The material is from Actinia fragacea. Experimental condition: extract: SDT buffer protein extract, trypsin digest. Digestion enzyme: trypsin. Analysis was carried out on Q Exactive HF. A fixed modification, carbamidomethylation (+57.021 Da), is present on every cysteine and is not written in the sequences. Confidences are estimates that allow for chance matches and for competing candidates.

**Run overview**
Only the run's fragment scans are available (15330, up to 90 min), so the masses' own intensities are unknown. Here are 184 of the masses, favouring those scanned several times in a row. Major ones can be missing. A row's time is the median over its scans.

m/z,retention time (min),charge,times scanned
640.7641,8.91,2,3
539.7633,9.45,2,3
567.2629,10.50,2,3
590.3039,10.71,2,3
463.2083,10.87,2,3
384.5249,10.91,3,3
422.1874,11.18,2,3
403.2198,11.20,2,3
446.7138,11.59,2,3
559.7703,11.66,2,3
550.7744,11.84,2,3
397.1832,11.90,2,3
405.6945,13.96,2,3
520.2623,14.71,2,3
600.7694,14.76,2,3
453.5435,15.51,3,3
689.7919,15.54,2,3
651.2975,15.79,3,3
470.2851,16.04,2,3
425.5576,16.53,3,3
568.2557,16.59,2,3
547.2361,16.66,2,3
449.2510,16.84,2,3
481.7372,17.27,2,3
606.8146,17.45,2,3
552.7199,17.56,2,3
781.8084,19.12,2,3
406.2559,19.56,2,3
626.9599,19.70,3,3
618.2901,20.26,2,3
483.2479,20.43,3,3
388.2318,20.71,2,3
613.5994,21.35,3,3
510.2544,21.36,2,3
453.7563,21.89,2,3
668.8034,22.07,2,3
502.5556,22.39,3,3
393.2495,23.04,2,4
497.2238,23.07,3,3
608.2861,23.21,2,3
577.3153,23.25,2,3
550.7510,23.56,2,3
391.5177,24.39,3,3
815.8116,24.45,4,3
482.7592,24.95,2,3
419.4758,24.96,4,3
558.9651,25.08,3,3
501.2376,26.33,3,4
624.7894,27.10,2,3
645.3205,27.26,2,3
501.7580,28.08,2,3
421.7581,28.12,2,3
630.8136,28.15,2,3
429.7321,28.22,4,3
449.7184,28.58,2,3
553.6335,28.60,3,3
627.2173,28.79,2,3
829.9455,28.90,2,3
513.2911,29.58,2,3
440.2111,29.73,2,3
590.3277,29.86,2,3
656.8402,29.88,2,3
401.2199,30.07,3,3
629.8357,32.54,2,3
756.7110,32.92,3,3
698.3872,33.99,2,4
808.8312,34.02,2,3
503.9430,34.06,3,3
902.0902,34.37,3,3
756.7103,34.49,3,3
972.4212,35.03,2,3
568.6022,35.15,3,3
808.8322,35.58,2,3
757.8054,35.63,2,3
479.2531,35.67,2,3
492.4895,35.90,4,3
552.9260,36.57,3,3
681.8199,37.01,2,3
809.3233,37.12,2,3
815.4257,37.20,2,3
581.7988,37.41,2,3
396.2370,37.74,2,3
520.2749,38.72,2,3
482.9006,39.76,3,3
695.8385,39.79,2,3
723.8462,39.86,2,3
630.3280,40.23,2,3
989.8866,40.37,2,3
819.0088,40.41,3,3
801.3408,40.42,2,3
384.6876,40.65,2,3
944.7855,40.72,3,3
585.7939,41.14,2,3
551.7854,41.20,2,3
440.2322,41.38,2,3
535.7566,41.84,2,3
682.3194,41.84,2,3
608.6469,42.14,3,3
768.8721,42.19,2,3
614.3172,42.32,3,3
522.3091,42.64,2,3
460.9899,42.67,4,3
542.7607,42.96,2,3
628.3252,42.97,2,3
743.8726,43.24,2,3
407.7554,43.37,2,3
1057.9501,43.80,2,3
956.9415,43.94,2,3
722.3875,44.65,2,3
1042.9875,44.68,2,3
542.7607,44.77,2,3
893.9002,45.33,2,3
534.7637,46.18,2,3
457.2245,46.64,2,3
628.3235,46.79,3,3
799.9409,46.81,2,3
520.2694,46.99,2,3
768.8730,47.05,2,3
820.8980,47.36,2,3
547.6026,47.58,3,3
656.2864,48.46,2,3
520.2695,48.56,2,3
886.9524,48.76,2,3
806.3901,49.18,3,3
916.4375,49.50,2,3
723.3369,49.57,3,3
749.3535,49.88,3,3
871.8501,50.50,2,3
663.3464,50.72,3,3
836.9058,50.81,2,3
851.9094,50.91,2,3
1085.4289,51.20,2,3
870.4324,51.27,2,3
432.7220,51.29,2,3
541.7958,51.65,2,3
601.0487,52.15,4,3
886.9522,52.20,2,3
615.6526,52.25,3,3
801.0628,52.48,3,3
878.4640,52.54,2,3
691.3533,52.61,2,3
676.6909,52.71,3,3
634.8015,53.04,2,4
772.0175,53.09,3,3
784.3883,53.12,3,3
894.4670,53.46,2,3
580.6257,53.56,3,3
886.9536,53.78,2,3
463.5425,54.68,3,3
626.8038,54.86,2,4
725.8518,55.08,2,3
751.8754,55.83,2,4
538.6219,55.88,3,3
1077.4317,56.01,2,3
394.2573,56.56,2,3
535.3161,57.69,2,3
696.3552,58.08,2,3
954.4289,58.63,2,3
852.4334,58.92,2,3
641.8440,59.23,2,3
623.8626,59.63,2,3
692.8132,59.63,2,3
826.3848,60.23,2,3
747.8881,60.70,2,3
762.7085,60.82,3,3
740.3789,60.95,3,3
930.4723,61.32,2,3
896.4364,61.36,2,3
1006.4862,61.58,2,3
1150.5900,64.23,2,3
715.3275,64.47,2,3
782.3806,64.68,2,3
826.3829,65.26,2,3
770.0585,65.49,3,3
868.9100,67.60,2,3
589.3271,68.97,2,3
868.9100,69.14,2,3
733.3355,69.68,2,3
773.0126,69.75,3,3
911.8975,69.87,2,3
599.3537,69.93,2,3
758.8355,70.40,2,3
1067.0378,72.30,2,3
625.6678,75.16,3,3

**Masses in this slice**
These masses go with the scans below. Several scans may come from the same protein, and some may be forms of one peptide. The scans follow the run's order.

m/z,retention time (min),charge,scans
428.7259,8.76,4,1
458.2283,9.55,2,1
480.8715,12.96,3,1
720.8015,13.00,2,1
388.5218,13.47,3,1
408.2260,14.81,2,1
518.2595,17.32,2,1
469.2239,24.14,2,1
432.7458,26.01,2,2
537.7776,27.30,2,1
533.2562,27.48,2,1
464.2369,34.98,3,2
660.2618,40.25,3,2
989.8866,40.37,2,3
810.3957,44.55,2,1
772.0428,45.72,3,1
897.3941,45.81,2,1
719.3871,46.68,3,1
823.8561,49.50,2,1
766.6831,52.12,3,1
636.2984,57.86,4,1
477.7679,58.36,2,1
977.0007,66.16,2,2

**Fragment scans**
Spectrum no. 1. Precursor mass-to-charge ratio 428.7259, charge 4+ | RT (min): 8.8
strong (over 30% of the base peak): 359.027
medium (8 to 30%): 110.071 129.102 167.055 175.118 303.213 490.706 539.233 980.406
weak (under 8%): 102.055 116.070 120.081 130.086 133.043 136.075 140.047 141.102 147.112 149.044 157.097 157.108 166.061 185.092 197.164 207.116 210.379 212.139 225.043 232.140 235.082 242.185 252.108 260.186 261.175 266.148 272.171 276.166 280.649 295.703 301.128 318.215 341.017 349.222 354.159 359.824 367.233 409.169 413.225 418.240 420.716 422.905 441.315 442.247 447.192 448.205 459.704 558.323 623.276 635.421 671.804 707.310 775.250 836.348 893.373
Putative IDs: {"KLKPPAPSGECEDKR": 0.99}
Peak annotations:
y9++	539.233
y2	303.213
y8++	490.706
y1	175.118
y8	980.406
y7	893.373
y12+++	448.205
y5	707.310
y7++	447.192
y9+++	359.824
y12++	671.804
imm E	102.055
y5++	354.159
y1-H2O	157.108
imm C(cam)	133.043
b2	242.185
b6++	318.215
b6	635.421
y11++	623.276
int(PPA)	266.148
y6	836.348
y3	418.240

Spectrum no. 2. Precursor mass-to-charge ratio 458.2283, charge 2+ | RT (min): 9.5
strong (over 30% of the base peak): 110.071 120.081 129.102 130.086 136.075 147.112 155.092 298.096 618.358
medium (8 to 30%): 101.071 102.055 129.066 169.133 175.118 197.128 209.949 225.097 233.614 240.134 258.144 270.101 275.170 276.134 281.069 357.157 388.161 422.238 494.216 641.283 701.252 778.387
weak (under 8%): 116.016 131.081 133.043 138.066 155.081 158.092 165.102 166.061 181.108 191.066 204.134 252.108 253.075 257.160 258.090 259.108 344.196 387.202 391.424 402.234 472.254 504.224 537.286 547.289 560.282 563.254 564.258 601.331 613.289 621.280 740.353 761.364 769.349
Putative IDs: {"HCPVFQK": 0.98}
Peak annotations:
imm H	110.071
y1-H2O	129.102
b2	298.096
imm F	120.081
y1	147.112
y5	618.358
y1-NH3	130.086
b4	494.216
y2-NH3	258.144
int(CPV)	357.157
b5	641.283
y3	422.238
imm Q	101.071
y6	778.387
int(PV)	197.128
y2	275.170
int(PV-CO)	169.133
int(FQ)	276.134
a2	270.101
y2-H2O	257.160
y5-NH3	601.331
int(CP)	258.090
int(PVFQ)	472.254
int(CPVF)	504.224
b6	769.349
imm C(cam)	133.043
int(PVF)	344.196
a5	613.289
y6-NH3	761.364

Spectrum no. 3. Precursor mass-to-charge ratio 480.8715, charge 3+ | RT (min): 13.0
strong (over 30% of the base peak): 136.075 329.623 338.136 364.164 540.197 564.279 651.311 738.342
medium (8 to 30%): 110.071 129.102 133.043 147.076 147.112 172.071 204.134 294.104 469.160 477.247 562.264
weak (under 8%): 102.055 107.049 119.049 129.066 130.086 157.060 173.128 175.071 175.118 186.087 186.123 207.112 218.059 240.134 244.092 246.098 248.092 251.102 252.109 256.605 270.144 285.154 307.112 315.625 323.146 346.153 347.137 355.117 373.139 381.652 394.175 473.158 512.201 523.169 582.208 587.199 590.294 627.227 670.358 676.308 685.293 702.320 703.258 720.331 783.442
Putative IDs: {"GCHNAYSSSICGK": 0.99}
Peak annotations:
imm Y	136.075
y3	364.164
int(YSS)	338.136
y7	738.342
y5	564.279
y6	651.311
b5	540.197
y4	477.247
imm H	110.071
y1-H2O	129.102
y2	204.134
b4	469.160
imm C(cam)	133.043
y1	147.112
int(SS-CO)	147.076
y1-NH3	130.086
int(HN)	252.109
b6	703.258
int(SS)	175.071
a5	512.201
y3-H2O	346.153
int(HNA)	323.146
int(SS-H2O)	157.060
b3	355.117
b2	218.059
y2-H2O	186.123
y3-NH3	347.137
b5-NH3	523.169
y7-H2O	720.331
int(YS)	251.102
int(NA)	186.087

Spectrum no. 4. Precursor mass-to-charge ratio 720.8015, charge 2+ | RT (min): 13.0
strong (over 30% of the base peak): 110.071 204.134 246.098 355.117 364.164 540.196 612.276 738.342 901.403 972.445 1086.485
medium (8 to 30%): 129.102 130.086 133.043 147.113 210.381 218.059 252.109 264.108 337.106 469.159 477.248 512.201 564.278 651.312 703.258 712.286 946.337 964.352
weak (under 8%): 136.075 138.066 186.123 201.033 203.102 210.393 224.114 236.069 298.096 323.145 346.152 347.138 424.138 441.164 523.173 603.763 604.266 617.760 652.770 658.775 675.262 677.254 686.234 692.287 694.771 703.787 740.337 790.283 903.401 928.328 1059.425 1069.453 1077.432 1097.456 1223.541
Same neutral mass as scan 3, at another charge and at about the same time. The peaks in common include scan 3's b6, y1, y2, y3, y4, y5, y6 and y7.
Putative IDs: {"GCHNAYSSSICGK": 0.99}
Peak annotations:
y3	364.164
imm H	110.071
y11++	612.276
y10	1086.485
y2	204.134
b3	355.117
y9	972.445
y7	738.342
y8	901.403
b5	540.196
b4	469.159
int(HN)	252.109
b6	703.258
y1-H2O	129.102
y1	147.113
y6	651.312
imm C(cam)	133.043
y4	477.248
b9-H2O	946.337
b3-H2O	337.106
y5	564.278
precursor-NH3++	712.286
y1-NH3	130.086
b2	218.059
b9	964.352
a5	512.201
y3-H2O	346.152
y11-NH3++ M+1	604.266
y2-H2O	186.123
b10	1077.432
y11	1223.541
y11-NH3++	603.763
y3-NH3	347.138
b5-NH3	523.173
b10-H2O	1059.425
imm Y	136.075
b6-NH3	686.234
a4	441.164
a6	675.262
int(HNA)	323.145
b7	790.283
int(CH)	298.096
y10-NH3	1069.453
y12++	692.287
int(HN-CO)	224.114

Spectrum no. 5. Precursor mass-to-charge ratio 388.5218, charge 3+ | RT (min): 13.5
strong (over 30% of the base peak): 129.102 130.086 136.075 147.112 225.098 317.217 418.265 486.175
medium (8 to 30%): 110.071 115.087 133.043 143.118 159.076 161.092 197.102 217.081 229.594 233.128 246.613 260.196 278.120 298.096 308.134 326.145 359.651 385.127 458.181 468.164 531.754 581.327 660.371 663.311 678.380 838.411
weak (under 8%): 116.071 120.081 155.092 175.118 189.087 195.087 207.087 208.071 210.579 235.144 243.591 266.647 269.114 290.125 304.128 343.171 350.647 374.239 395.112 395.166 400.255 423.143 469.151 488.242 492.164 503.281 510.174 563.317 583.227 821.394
Putative IDs: {"TSHCPYTGLK": 0.99}
Peak annotations:
imm Y	136.075
y4	418.265
y1	147.112
int(SH)	225.098
y1-H2O	129.102
y1-NH3	130.086
y3	317.217
b4	486.175
imm H	110.071
y6	678.380
y7	838.411
int(SHC)	385.127
y2	260.196
b3	326.145
int(HC)	298.096
imm C(cam)	133.043
y5	581.327
b4-H2O	468.164
a4	458.181
b3-H2O	308.134
int(SH-CO)	197.102
y9++	531.754
y6-H2O	660.371
a2	161.092
int(TG)	159.076
b5	583.227
y5-H2O	563.317
y8++	488.242
b4++	243.591
y4-H2O	400.255
int(SH-H2O)	207.087
b2	189.087

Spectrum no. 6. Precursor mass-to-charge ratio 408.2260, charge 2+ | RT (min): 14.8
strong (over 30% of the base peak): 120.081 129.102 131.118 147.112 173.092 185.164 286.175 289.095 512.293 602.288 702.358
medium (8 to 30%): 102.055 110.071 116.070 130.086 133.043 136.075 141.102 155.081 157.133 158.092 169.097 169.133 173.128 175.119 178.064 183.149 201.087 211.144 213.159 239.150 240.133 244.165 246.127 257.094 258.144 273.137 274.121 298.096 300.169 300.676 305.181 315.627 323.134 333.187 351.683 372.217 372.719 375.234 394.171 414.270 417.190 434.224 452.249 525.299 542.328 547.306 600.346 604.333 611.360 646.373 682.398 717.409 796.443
Putative IDs: {"LCQKPLG": 0.65, "another sequence or form": 0.35}
Peak annotations:
y3	286.175
y6	702.358
imm C(cam)	133.043
y4	414.270
y6++	351.683
y5-NH3	525.299
b2	274.121
a2	246.127
y5	542.328

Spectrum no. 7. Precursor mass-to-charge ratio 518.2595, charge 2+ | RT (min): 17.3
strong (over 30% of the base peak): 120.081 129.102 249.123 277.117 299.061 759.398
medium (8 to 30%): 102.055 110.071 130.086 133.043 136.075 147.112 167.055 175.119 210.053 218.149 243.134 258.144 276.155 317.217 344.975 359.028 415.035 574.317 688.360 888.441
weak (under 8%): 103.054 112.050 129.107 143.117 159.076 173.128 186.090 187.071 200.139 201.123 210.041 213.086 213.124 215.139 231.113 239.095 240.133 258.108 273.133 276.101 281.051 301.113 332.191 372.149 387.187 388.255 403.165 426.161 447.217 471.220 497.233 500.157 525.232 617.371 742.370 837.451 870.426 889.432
Putative IDs: {"FEANGEAVAK": 0.99}
Peak annotations:
imm F	120.081
a2	249.123
y8	759.398
b2	277.117
y1-H2O	129.102
y1	147.112
y2	218.149
y1-NH3	130.086
imm E	102.055
y9	888.441
y7	688.360
y3	317.217
y6	574.317
y4	388.255
int(GE)	187.071
y8-NH3	742.370
int(EANG)	372.149
int(GE-CO)	159.076
y2-H2O	200.139
y9-H2O	870.426
y2-NH3	201.123
int(NGE)	301.113
int(GEA)	258.108

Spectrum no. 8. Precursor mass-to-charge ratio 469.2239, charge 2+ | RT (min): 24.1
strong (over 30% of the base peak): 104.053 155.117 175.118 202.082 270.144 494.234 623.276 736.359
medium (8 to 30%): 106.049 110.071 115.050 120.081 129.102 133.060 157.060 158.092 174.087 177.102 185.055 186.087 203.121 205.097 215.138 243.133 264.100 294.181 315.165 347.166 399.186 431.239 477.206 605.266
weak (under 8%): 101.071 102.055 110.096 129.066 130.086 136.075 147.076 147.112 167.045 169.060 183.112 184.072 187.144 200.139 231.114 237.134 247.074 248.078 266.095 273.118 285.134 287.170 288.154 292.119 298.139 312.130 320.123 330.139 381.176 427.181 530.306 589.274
Putative IDs: {"SNLEFGDR": 0.99}
Peak annotations:
y4	494.234
b2	202.082
y5	623.276
y6	736.359
y1	175.118
y3	347.166
b2-NH3	185.055
y5-H2O	605.266
int(FG)	205.097
int(FG-CO)	177.102
imm F	120.081
a2	174.087
int(LE-CO)	215.138
y4-NH3	477.206
int(LE)	243.133
b3	315.165
y1-NH3	158.092
imm E	102.055
y3-NH3	330.139
b3-NH3	298.139
y2-NH3	273.118
b4-NH3	427.181
a3	287.170
int(FGD)	320.123
b2-H2O	184.072

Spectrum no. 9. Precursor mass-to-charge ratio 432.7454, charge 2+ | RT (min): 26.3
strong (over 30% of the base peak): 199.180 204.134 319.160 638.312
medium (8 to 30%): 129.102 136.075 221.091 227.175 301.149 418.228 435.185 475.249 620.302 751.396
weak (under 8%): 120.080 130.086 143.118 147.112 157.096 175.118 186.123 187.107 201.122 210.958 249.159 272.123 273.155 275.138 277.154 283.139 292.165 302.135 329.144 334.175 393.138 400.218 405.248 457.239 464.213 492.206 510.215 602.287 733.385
Putative IDs: {"IIYGVN(deam)GK": 0.99}
Peak annotations:
a2	199.180
y6	638.312
y3	319.160
y2	204.134
y5	475.249
b2	227.175
imm Y	136.075
y7	751.396
y4	418.228
int(YGVN(deam))	435.185
y1-H2O	129.102
y3-H2O	301.149
int(YG)	221.091
y1	147.112
int(IY-CO)	249.159
y4-H2O	400.218
y3-NH3	302.135
y2-H2O	186.123
int(IYG)	334.175
y1-NH3	130.086
int(IY)	277.154
int(GVN(deam)G)	329.144
int(GV)	157.096
y2-NH3	187.107
int(GVN(deam))	272.123

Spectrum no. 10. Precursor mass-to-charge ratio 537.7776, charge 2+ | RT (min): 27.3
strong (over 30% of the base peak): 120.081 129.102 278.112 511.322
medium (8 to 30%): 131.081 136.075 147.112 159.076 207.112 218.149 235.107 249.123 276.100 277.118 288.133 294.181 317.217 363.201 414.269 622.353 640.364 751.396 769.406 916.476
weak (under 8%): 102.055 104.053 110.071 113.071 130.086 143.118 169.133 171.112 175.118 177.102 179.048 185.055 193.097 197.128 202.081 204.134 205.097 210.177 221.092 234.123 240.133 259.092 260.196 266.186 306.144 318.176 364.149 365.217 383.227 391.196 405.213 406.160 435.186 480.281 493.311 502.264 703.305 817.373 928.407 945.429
Putative IDs: {"ASFEEPPVAK": 0.99}
Peak annotations:
imm F	120.081
y5	511.322
y1-H2O	129.102
y7	769.406
y1	147.112
y6	640.364
int(FE)	277.118
int(SF-CO)	207.112
int(FE-CO)	249.123
y6-H2O	622.353
y3	317.217
a2	131.081
y4	414.269
b3-H2O	288.133
b2	159.076
int(PPV)	294.181
y8	916.476
y2	218.149
y7-H2O	751.396
int(SF)	235.107
y1-NH3	130.086
int(VA-CO)	143.118
int(PPVA)	365.217
int(EE)	259.092
imm E	102.055
int(SFE)	364.149
int(FEE)	406.160
b3	306.144
int(PV-CO)	169.133
int(VA)	171.112
int(PV)	197.128
b4	435.186

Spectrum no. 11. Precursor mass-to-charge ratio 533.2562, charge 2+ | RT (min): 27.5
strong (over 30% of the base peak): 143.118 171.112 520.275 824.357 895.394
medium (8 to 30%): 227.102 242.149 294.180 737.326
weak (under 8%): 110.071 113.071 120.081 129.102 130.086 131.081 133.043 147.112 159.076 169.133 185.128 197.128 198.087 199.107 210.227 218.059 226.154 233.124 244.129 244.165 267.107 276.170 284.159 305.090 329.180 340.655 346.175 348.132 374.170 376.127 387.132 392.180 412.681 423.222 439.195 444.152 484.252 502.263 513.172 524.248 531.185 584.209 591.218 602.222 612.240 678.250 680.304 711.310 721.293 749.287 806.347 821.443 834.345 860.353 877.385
Putative IDs: {"GLASGCPEFK": 0.99}
Peak annotations:
a2	143.118
b2	171.112
y4	520.275
y8	895.394
y7	824.357
y6	737.326
y2	294.180
b3	242.149
int(PE)	227.102
int(PEF)	374.170
int(AS)	159.076
y5	680.304
y8-H2O	877.385
y1	147.112
int(AS-CO)	131.081
int(SGC)	305.090
y1-H2O	129.102
imm C(cam)	133.043
y4-H2O	502.263
y1-NH3	130.086
y7-H2O	806.347
int(ASGC)	376.127
int(GC)	218.059
y2-H2O	276.170
int(CPE)	387.132
y5++	340.655
imm F	120.081
int(GCPE)	444.152
int(LA)	185.128
int(PE-CO)	199.107
precursor-H2O++	524.248
b4	329.180
y7++	412.681
y3	423.222
y8-H2O++	439.195

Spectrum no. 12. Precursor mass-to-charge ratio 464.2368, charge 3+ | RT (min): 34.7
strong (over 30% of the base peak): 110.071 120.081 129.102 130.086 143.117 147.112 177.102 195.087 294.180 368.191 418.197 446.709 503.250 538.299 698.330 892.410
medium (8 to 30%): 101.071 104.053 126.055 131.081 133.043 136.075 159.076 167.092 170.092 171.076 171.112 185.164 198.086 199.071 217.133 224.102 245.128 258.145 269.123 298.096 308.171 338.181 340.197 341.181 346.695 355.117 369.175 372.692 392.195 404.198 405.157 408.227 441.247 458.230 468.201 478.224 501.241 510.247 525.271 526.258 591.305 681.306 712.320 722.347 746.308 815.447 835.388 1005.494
Putative IDs: {"QSAVIGHCPFFK": 0.99}
Peak annotations:
imm F	120.081
y4	538.299
imm H	110.071
y6++	418.197
y1-H2O	129.102
y7++	446.709
y1	147.112
y5	698.330
y7	892.410
y2	294.180
y1-NH3	130.086
y8++	503.250
int(GH)	195.087
int(AV-CO)	143.117
b4-H2O	368.191
int(GHC)	355.117
int(CPF)	405.157
a1	101.071
y6	835.388
int(GH-CO)	167.092
int(PF-CO)	217.133
int(PF)	245.128
int(AV)	171.112
b2-H2O	198.086
imm C(cam)	133.043
precursor-H2O+++	458.230
b7-H2O++	338.181
int(HC)	298.096
b3-H2O	269.123
int(IGH)	308.171
y8	1005.494
int(IGHC)	468.201
y3	441.247
b2-NH3	199.071
b4-NH3	369.175
y5-NH3	681.306
int(SA)	159.076
int(PFF)	392.195
int(SA-CO)	131.081
int(SAV)	258.145

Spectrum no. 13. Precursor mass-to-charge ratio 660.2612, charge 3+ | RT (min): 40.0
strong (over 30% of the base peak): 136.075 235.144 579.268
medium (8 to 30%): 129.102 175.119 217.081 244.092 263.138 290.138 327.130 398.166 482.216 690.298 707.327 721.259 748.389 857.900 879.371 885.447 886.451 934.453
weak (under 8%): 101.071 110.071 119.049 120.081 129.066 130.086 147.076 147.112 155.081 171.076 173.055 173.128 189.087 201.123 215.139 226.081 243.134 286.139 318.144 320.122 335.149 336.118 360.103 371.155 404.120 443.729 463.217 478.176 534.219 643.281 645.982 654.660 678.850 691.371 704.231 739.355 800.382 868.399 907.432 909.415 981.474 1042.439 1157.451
Putative IDs: {"TDPGYCQDYGDQPFCR": 0.99}
Peak annotations:
imm Y	136.075
y4	579.268
int(GDQP)	398.166
int(PGYCQD)	721.259
y5	707.327
y1	175.119
y7	879.371
y3	482.216
y5-NH3	690.298
b2	217.081
int(QD)	244.092
y4++	290.138
int(PGY)	318.144
b5	534.219
imm F	120.081
int(PG)	155.081
int(CQD)	404.120
imm Q	101.071
int(DYG)	336.118
a2	189.087
a3	286.139
y8	1042.439
int(PGYC)	478.176
b4	371.155
int(GD)	173.055
y2	335.149

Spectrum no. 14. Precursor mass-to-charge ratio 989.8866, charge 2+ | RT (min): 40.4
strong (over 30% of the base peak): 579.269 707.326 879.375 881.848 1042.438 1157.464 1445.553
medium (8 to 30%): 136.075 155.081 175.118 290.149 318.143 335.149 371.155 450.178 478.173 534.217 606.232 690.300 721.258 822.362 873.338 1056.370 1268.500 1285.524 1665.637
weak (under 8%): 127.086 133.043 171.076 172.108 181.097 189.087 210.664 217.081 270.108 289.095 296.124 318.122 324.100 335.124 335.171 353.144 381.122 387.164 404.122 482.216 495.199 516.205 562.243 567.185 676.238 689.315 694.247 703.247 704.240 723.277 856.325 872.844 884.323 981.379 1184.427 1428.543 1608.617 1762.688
The same neutral mass as scan 13, at another charge and at about the same time. The peaks in common include that scan's b5, y1, y2, y3, y4, y5, y7 and y8.
Putative IDs: {"TDPGYCQDYGDQPFCR": 0.99}
Peak annotations:
y14++	881.848
y4	579.269
y5	707.326
y11	1445.553
y8	1042.438
y7	879.375
y9	1157.464
int(PG)	155.081
int(PGYCQD)	721.258
int(PGY)	318.143
y10	1285.524
int(PGYC)	478.173
imm Y	136.075
y1	175.118
b5	534.217
y2	335.149
y5-NH3	690.300
y14-NH3++	873.338
int(PGYCQ)	606.232
b4	371.155
y13	1665.637
y10-NH3	1268.500
y12	1608.617
y4-NH3	562.243
int(CQD)	404.122
b2	217.081
int(CQ)	289.095
b6	694.247
b4-H2O	353.144
y14-H2O++	872.844
y3	482.216
a2	189.087
imm C(cam)	133.043
int(YC)	324.100
y14	1762.688
int(YCQD)	567.185
y11++	723.277
b5-H2O	516.205
int(PG-CO)	127.086
y2-NH3	318.122
b3-H2O	296.124
int(DPG)	270.108
int(GYC)	381.122
b6-H2O	676.238
precursor-NH3++	981.379

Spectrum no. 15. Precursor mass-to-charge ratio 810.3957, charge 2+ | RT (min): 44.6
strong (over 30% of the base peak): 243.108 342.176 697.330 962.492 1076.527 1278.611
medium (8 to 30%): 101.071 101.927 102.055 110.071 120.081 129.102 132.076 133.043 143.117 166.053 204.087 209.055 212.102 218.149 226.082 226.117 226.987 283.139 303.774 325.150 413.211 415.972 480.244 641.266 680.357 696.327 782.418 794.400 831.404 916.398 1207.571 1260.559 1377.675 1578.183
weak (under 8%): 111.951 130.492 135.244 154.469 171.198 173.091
Putative IDs: {"NQVAMNPANTVFDAK": 0.99}
Peak annotations:
b2	243.108
y9	962.492
b3	342.176
y12	1278.611
y10	1076.527
y11	1207.571
b4	413.211
b2-NH3	226.082
imm F	120.081
y4	480.244
y13	1377.675
int(NPA)	283.139
b3-NH3	325.150
y1-H2O	129.102
y2	218.149
y7	794.400
int(NP)	212.102
y6	680.357
imm Q	101.071
b6-NH3	641.266

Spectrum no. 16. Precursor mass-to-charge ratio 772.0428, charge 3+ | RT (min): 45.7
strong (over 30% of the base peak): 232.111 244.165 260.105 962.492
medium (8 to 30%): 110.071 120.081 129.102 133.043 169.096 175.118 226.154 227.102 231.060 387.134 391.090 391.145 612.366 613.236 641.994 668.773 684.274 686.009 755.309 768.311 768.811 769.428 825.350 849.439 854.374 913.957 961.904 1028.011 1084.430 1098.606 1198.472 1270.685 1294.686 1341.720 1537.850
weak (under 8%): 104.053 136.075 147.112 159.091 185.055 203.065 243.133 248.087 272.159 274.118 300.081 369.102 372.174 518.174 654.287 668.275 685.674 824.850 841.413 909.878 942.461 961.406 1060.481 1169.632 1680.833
Putative IDs: {"CVMPECPVATAINRPTCIPK": 0.99}
Peak annotations:
a2	232.111
b2	260.105
y17++	962.492
y2	244.165
y14++	769.428
y18++	1028.011
y15++	849.439
y14	1537.850
int(PEC)	387.134
a1	133.043
b3	391.145
y17+++	641.994
int(PE)	227.102
y1-H2O	129.102
y11	1270.685
y12	1341.720
y16++	913.957
y18+++ M+1	686.009
y2-H2O	226.154
y9	1098.606
int(VAT)	272.159
y10	1169.632
y18+++	685.674
int(PECPVA)	654.287
y1	147.112
y15-NH3	1680.833
int(MPEC)	518.174
imm M	104.053

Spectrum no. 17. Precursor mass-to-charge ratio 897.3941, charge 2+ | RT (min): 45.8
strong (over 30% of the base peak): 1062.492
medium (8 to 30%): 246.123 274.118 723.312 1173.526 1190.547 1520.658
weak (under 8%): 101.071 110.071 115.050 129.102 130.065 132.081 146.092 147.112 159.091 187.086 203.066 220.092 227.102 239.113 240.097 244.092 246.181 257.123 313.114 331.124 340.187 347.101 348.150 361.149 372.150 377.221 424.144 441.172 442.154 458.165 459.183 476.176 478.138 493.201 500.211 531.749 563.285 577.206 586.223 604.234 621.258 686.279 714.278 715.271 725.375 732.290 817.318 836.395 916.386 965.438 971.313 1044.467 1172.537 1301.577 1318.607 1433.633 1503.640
Putative IDs: {"SWSDQQPEICGEMVK": 0.99}
Peak annotations:
y9	1062.492
b2	274.118
a2	246.123
y6	723.312
y10-NH3	1173.526
y10	1190.547
y13	1520.658
int(SDQ)	331.124
y7	836.395
y5	563.285
b4	476.176
int(QQ)	257.123
b6	732.290
int(DQ)	244.092
y3	377.221
int(SDQQ)	459.183
int(PEICGE)	686.279
b5	604.234
imm Q	101.071
b5-H2O	586.223
b3	361.149
y11	1318.607
y8	965.438
y1	147.112
int(SD)	203.066
imm W	159.091
b6-H2O	714.278
y11-NH3	1301.577
int(CGEM)	478.138
y2	246.181
y12	1433.633
int(DQQ)	372.150
int(SDQ-H2O)	313.114
b6-NH3	715.271
y10-H2O	1172.537
int(PEIC)	500.211
int(PEI)	340.187
int(PE)	227.102
y9++	531.749
int(CGE)	347.101
y1-H2O	129.102
b4-H2O	458.165
y13-NH3	1503.640

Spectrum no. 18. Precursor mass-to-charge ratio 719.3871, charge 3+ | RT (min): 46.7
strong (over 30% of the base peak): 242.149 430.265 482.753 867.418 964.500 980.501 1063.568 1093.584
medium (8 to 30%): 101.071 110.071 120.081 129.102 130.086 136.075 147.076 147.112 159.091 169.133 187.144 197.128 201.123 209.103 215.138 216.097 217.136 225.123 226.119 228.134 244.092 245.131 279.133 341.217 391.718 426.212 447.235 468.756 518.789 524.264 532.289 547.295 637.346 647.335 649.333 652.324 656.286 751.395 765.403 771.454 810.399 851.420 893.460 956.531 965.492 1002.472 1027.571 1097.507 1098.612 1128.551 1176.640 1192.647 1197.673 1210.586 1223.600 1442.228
Putative IDs: {"IMAHAIQQAVLLGYNEEKK": 0.99}
Peak annotations:
y7	867.418
b9++	482.753
b9	964.500
y9	1093.584
int(IQ)	242.149
y8	980.501
b10	1063.568
y1-H2O	129.102
b8++	447.235
b7	765.403
imm Q	101.071
a2	217.136
y10	1192.647
b6	637.346
y6	810.399
imm Y	136.075
imm H	110.071
y9++	547.295
b8	893.460
y1	147.112
b2	245.131
y5	647.335
int(NE)	244.092
int(NE-CO)	216.097
b5	524.264
y1-NH3	130.086
b10++	532.289
int(AH)	209.103
y13-H2O++	751.395

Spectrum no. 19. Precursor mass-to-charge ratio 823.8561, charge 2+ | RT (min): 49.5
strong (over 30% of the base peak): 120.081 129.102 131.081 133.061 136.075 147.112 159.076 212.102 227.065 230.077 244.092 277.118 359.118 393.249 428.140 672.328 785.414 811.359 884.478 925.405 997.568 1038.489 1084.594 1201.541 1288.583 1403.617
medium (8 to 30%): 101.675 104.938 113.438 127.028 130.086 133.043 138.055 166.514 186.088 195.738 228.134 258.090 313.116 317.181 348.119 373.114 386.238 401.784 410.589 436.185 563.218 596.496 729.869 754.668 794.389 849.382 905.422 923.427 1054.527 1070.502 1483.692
Putative IDs: {"DQDSYLNCEEFVK": 0.99}
Peak annotations:
y8	1038.489
b2	244.092
y11	1403.617
imm Y	136.075
imm F	120.081
y3	393.249
y7	925.405
y1	147.112
b2-NH3	227.065
y10	1288.583
y1-H2O	129.102
y9	1201.541
b4-H2O	428.140
y6	811.359
b3	359.118
y1-NH3	130.086
imm C(cam)	133.043

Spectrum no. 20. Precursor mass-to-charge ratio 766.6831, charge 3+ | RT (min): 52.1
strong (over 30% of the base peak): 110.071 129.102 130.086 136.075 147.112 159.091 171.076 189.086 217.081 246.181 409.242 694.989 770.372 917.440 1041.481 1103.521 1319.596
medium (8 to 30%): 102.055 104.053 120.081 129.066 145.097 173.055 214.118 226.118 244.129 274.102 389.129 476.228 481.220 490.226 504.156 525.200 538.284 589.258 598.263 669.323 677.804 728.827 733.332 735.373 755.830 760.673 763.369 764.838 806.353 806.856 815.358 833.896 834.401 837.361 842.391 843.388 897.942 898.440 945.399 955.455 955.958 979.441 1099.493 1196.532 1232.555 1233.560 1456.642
Putative IDs: {"TDGDDKPIHSEWFTMEYVK": 0.99}
Peak annotations:
b2	217.081
y1	147.112
y1-H2O	129.102
a2	189.086
imm H	110.071
y7	917.440
imm Y	136.075
y17++	1041.481
y6	770.372
y10	1319.596
y8	1103.521
y2	246.181
y1-NH3	130.086
y3	409.242
imm W	159.091
y13++ M+1	834.401
b11++	598.263
y11++	728.827
y14++ M+1	898.440
b9++	490.226
y9 M+1	1233.560
y5	669.323
b16++	945.399
b9	979.441
y13++	833.896
b14++	815.358
b14-NH3++	806.856
y15++ M+1	955.958
imm F	120.081
b5	504.156
y9	1232.555
b14-H2O++	806.353
precursor-H2O+++	760.673
b13++	764.838
y4	538.284
y15++	955.455
int(DG)	173.055
b4	389.129
y14++	897.942
b11-H2O++	589.258
b9-H2O++	481.220
b8	842.391
b13-H2O++	755.830
int(TMEY)	525.200
b3	274.102
imm M	104.053
y11	1456.642
imm E	102.055
int(DK)	244.129

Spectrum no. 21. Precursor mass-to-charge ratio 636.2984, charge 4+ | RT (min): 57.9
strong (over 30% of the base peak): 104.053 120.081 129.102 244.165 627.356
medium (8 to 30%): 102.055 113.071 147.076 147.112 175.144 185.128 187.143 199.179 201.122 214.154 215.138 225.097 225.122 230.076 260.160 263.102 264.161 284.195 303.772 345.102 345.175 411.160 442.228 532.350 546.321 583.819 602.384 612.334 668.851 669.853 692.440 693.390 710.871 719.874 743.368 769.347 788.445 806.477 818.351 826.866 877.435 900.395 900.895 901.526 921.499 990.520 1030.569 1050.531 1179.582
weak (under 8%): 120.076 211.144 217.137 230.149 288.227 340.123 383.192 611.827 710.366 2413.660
Putative IDs: {"TKDPLGMFDDNEEEDLFSSKPK": 0.99}
Peak annotations:
imm F	120.081
y2	244.165
y1-H2O	129.102
imm M	104.053
y6	693.390
y5	546.321
b6	612.334
b7	743.368
y13++	769.347
y14++	826.866
imm E	102.055
y15++ M+1	900.895
y9	1050.531
y15++	900.395
y14-NH3++	818.351
y1	147.112
y10	1179.582
int(DN)	230.076
y8	921.499
int(FD)	263.102
y7	806.477
int(DDN)	345.102
b3	345.175
b4	442.228
int(DPLG)	383.192
int(PL)	211.144
b2	230.149

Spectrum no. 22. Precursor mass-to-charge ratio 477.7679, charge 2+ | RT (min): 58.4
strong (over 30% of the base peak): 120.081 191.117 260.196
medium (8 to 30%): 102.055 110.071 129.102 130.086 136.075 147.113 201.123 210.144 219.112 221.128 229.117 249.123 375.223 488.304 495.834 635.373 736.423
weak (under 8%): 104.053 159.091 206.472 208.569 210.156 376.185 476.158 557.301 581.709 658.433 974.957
Putative IDs: {"AFTFIDLK": 0.99}
Peak annotations:
imm F	120.081
a2	191.117
y2	260.196
y6	736.423
y1	147.113
y1-H2O	129.102
int(FT-CO)	221.128
int(FT)	249.123
y3	375.223
b2	219.112
y5	635.373
y1-NH3	130.086
int(ID-CO)	201.123
y4	488.304
int(ID)	229.117
int(FID)	376.185

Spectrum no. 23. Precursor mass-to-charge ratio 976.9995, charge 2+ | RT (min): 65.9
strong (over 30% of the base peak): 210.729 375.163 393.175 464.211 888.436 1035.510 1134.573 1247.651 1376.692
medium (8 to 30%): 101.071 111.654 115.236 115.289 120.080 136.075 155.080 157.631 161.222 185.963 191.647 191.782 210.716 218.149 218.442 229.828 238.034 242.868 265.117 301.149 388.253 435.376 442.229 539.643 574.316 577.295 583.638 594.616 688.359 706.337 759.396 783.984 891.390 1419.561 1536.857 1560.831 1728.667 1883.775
Compared with scan 7, this peptide measures about 917.48 Da heavier. The peaks in common include that scan's y2, y4, y6, y7, y8 and y9.
Putative IDs: {"YTQALELVFEANGEAVAK": 0.99}
Peak annotations:
y11	1134.573
y10	1035.510
y12	1247.651
b4	464.211
y13	1376.692
b3-H2O	375.163
b3	393.175
y9	888.436
y8	759.396
y6	574.316
imm Y	136.075
imm Q	101.071
b2	265.117
y15	1560.831
y7	688.359
y4	388.253
int(QALE)	442.229
int(TQA)	301.149
b6	706.337
y2	218.149
b5	577.295
imm F	120.080

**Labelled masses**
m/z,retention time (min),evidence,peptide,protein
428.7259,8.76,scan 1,KLKPPAPSGECEDKR,Uncharacterized protein LOC116297886 (A0A6P8I2N1)
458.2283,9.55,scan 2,HCPVFQK,Uncharacterized protein LOC116290938 (A0A6P8HMQ5)
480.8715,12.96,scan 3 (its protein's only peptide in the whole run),GCHNAYSSSICGK,U-actitoxin-Avd8d-like (A0A6P8H612) (rests on one peptide)
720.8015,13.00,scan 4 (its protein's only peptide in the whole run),GCHNAYSSSICGK,U-actitoxin-Avd8d-like (A0A6P8H612) (rests on one peptide)
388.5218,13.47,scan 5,TSHCPYTGLK,Uncharacterized protein LOC116290938 (A0A6P8HMQ5)
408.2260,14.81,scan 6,LCQKPLG (uncertain),"Uncharacterized protein LOC116297886 (A0A6P8I2N1), if the peptide is right"
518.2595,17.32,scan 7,FEANGEAVAK,Uncharacterized protein LOC116290938 (A0A6P8HMQ5)
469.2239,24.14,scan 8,SNLEFGDR,Uncharacterized protein LOC116306956 (A0A6P8J6W2)
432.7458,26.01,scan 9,IIYGVN(deam)GK,Uncharacterized protein LOC116290938 (A0A6P8HMQ5)
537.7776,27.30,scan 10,ASFEEPPVAK,WASH complex subunit 2-like (A0A6P8HXF4)
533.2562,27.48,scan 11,GLASGCPEFK,Uncharacterized protein LOC116290938 (A0A6P8HMQ5)
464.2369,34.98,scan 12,QSAVIGHCPFFK,Uncharacterized protein LOC116290938 (A0A6P8HMQ5)
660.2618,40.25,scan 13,TDPGYCQDYGDQPFCR,Uncharacterized protein LOC116297886 (A0A6P8I2N1)
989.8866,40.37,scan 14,TDPGYCQDYGDQPFCR,Uncharacterized protein LOC116297886 (A0A6P8I2N1)
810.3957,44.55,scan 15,NQVAMNPANTVFDAK,a variant or close relative of Heat shock cognate 71 kDa protein (A0A6P8HFH9)
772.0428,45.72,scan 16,CVMPECPVATAINRPTCIPK,Uncharacterized protein LOC116304369 (A0A6P8IUY0)
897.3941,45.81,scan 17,SWSDQQPEICGEMVK,Uncharacterized protein LOC116297886 (A0A6P8I2N1)
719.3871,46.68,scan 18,IMAHAIQQAVLLGYNEEKK,Uncharacterized protein LOC116290938 (A0A6P8HMQ5)
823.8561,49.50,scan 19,DQDSYLNCEEFVK,Uncharacterized protein LOC116306956 (A0A6P8J6W2)
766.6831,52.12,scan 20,TDGDDKPIHSEWFTMEYVK,Uncharacterized protein LOC116290938 (A0A6P8HMQ5)
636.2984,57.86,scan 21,TKDPLGMFDDNEEEDLFSSKPK,WASH complex subunit 2-like (A0A6P8HXF4)
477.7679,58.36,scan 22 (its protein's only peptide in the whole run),AFTFIDLK,receptor protein-tyrosine kinase (A0A6P8IS75) (rests on one peptide)
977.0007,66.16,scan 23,YTQALELVFEANGEAVAK,Uncharacterized protein LOC116290938 (A0A6P8HMQ5)

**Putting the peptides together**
- Scans 1, 13, 14 and 17: 3 peptides of Uncharacterized protein LOC116297886 (LOC116297886, A0A6P8I2N1, Actinia tenebrosa). These scans cover residues 47-77 and 87-101 of its 144 residues. Scan 6 may belong here too.
- Scans 2, 5, 7, 9, 11, 12, 18, 20 and 23: 9 peptides of Uncharacterized protein LOC116290938 (LOC116290938, A0A6P8HMQ5, Actinia tenebrosa). These scans cover residues 19-28, 71-89, 242-248, 333-351, 418-437, 483-492 and 524-541 of its 676 residues.
- Scans 8 and 19: 2 peptides of Uncharacterized protein LOC116306956 (LOC116306956, A0A6P8J6W2, Actinia tenebrosa). These scans cover residues 123-143 of its 147 residues.
- Scans 10 and 21: 2 peptides of WASH complex subunit 2-like (LOC116293910, A0A6P8HXF4, Actinia tenebrosa). These scans cover residues 1102-1123 and 1176-1185 of its 1659 residues.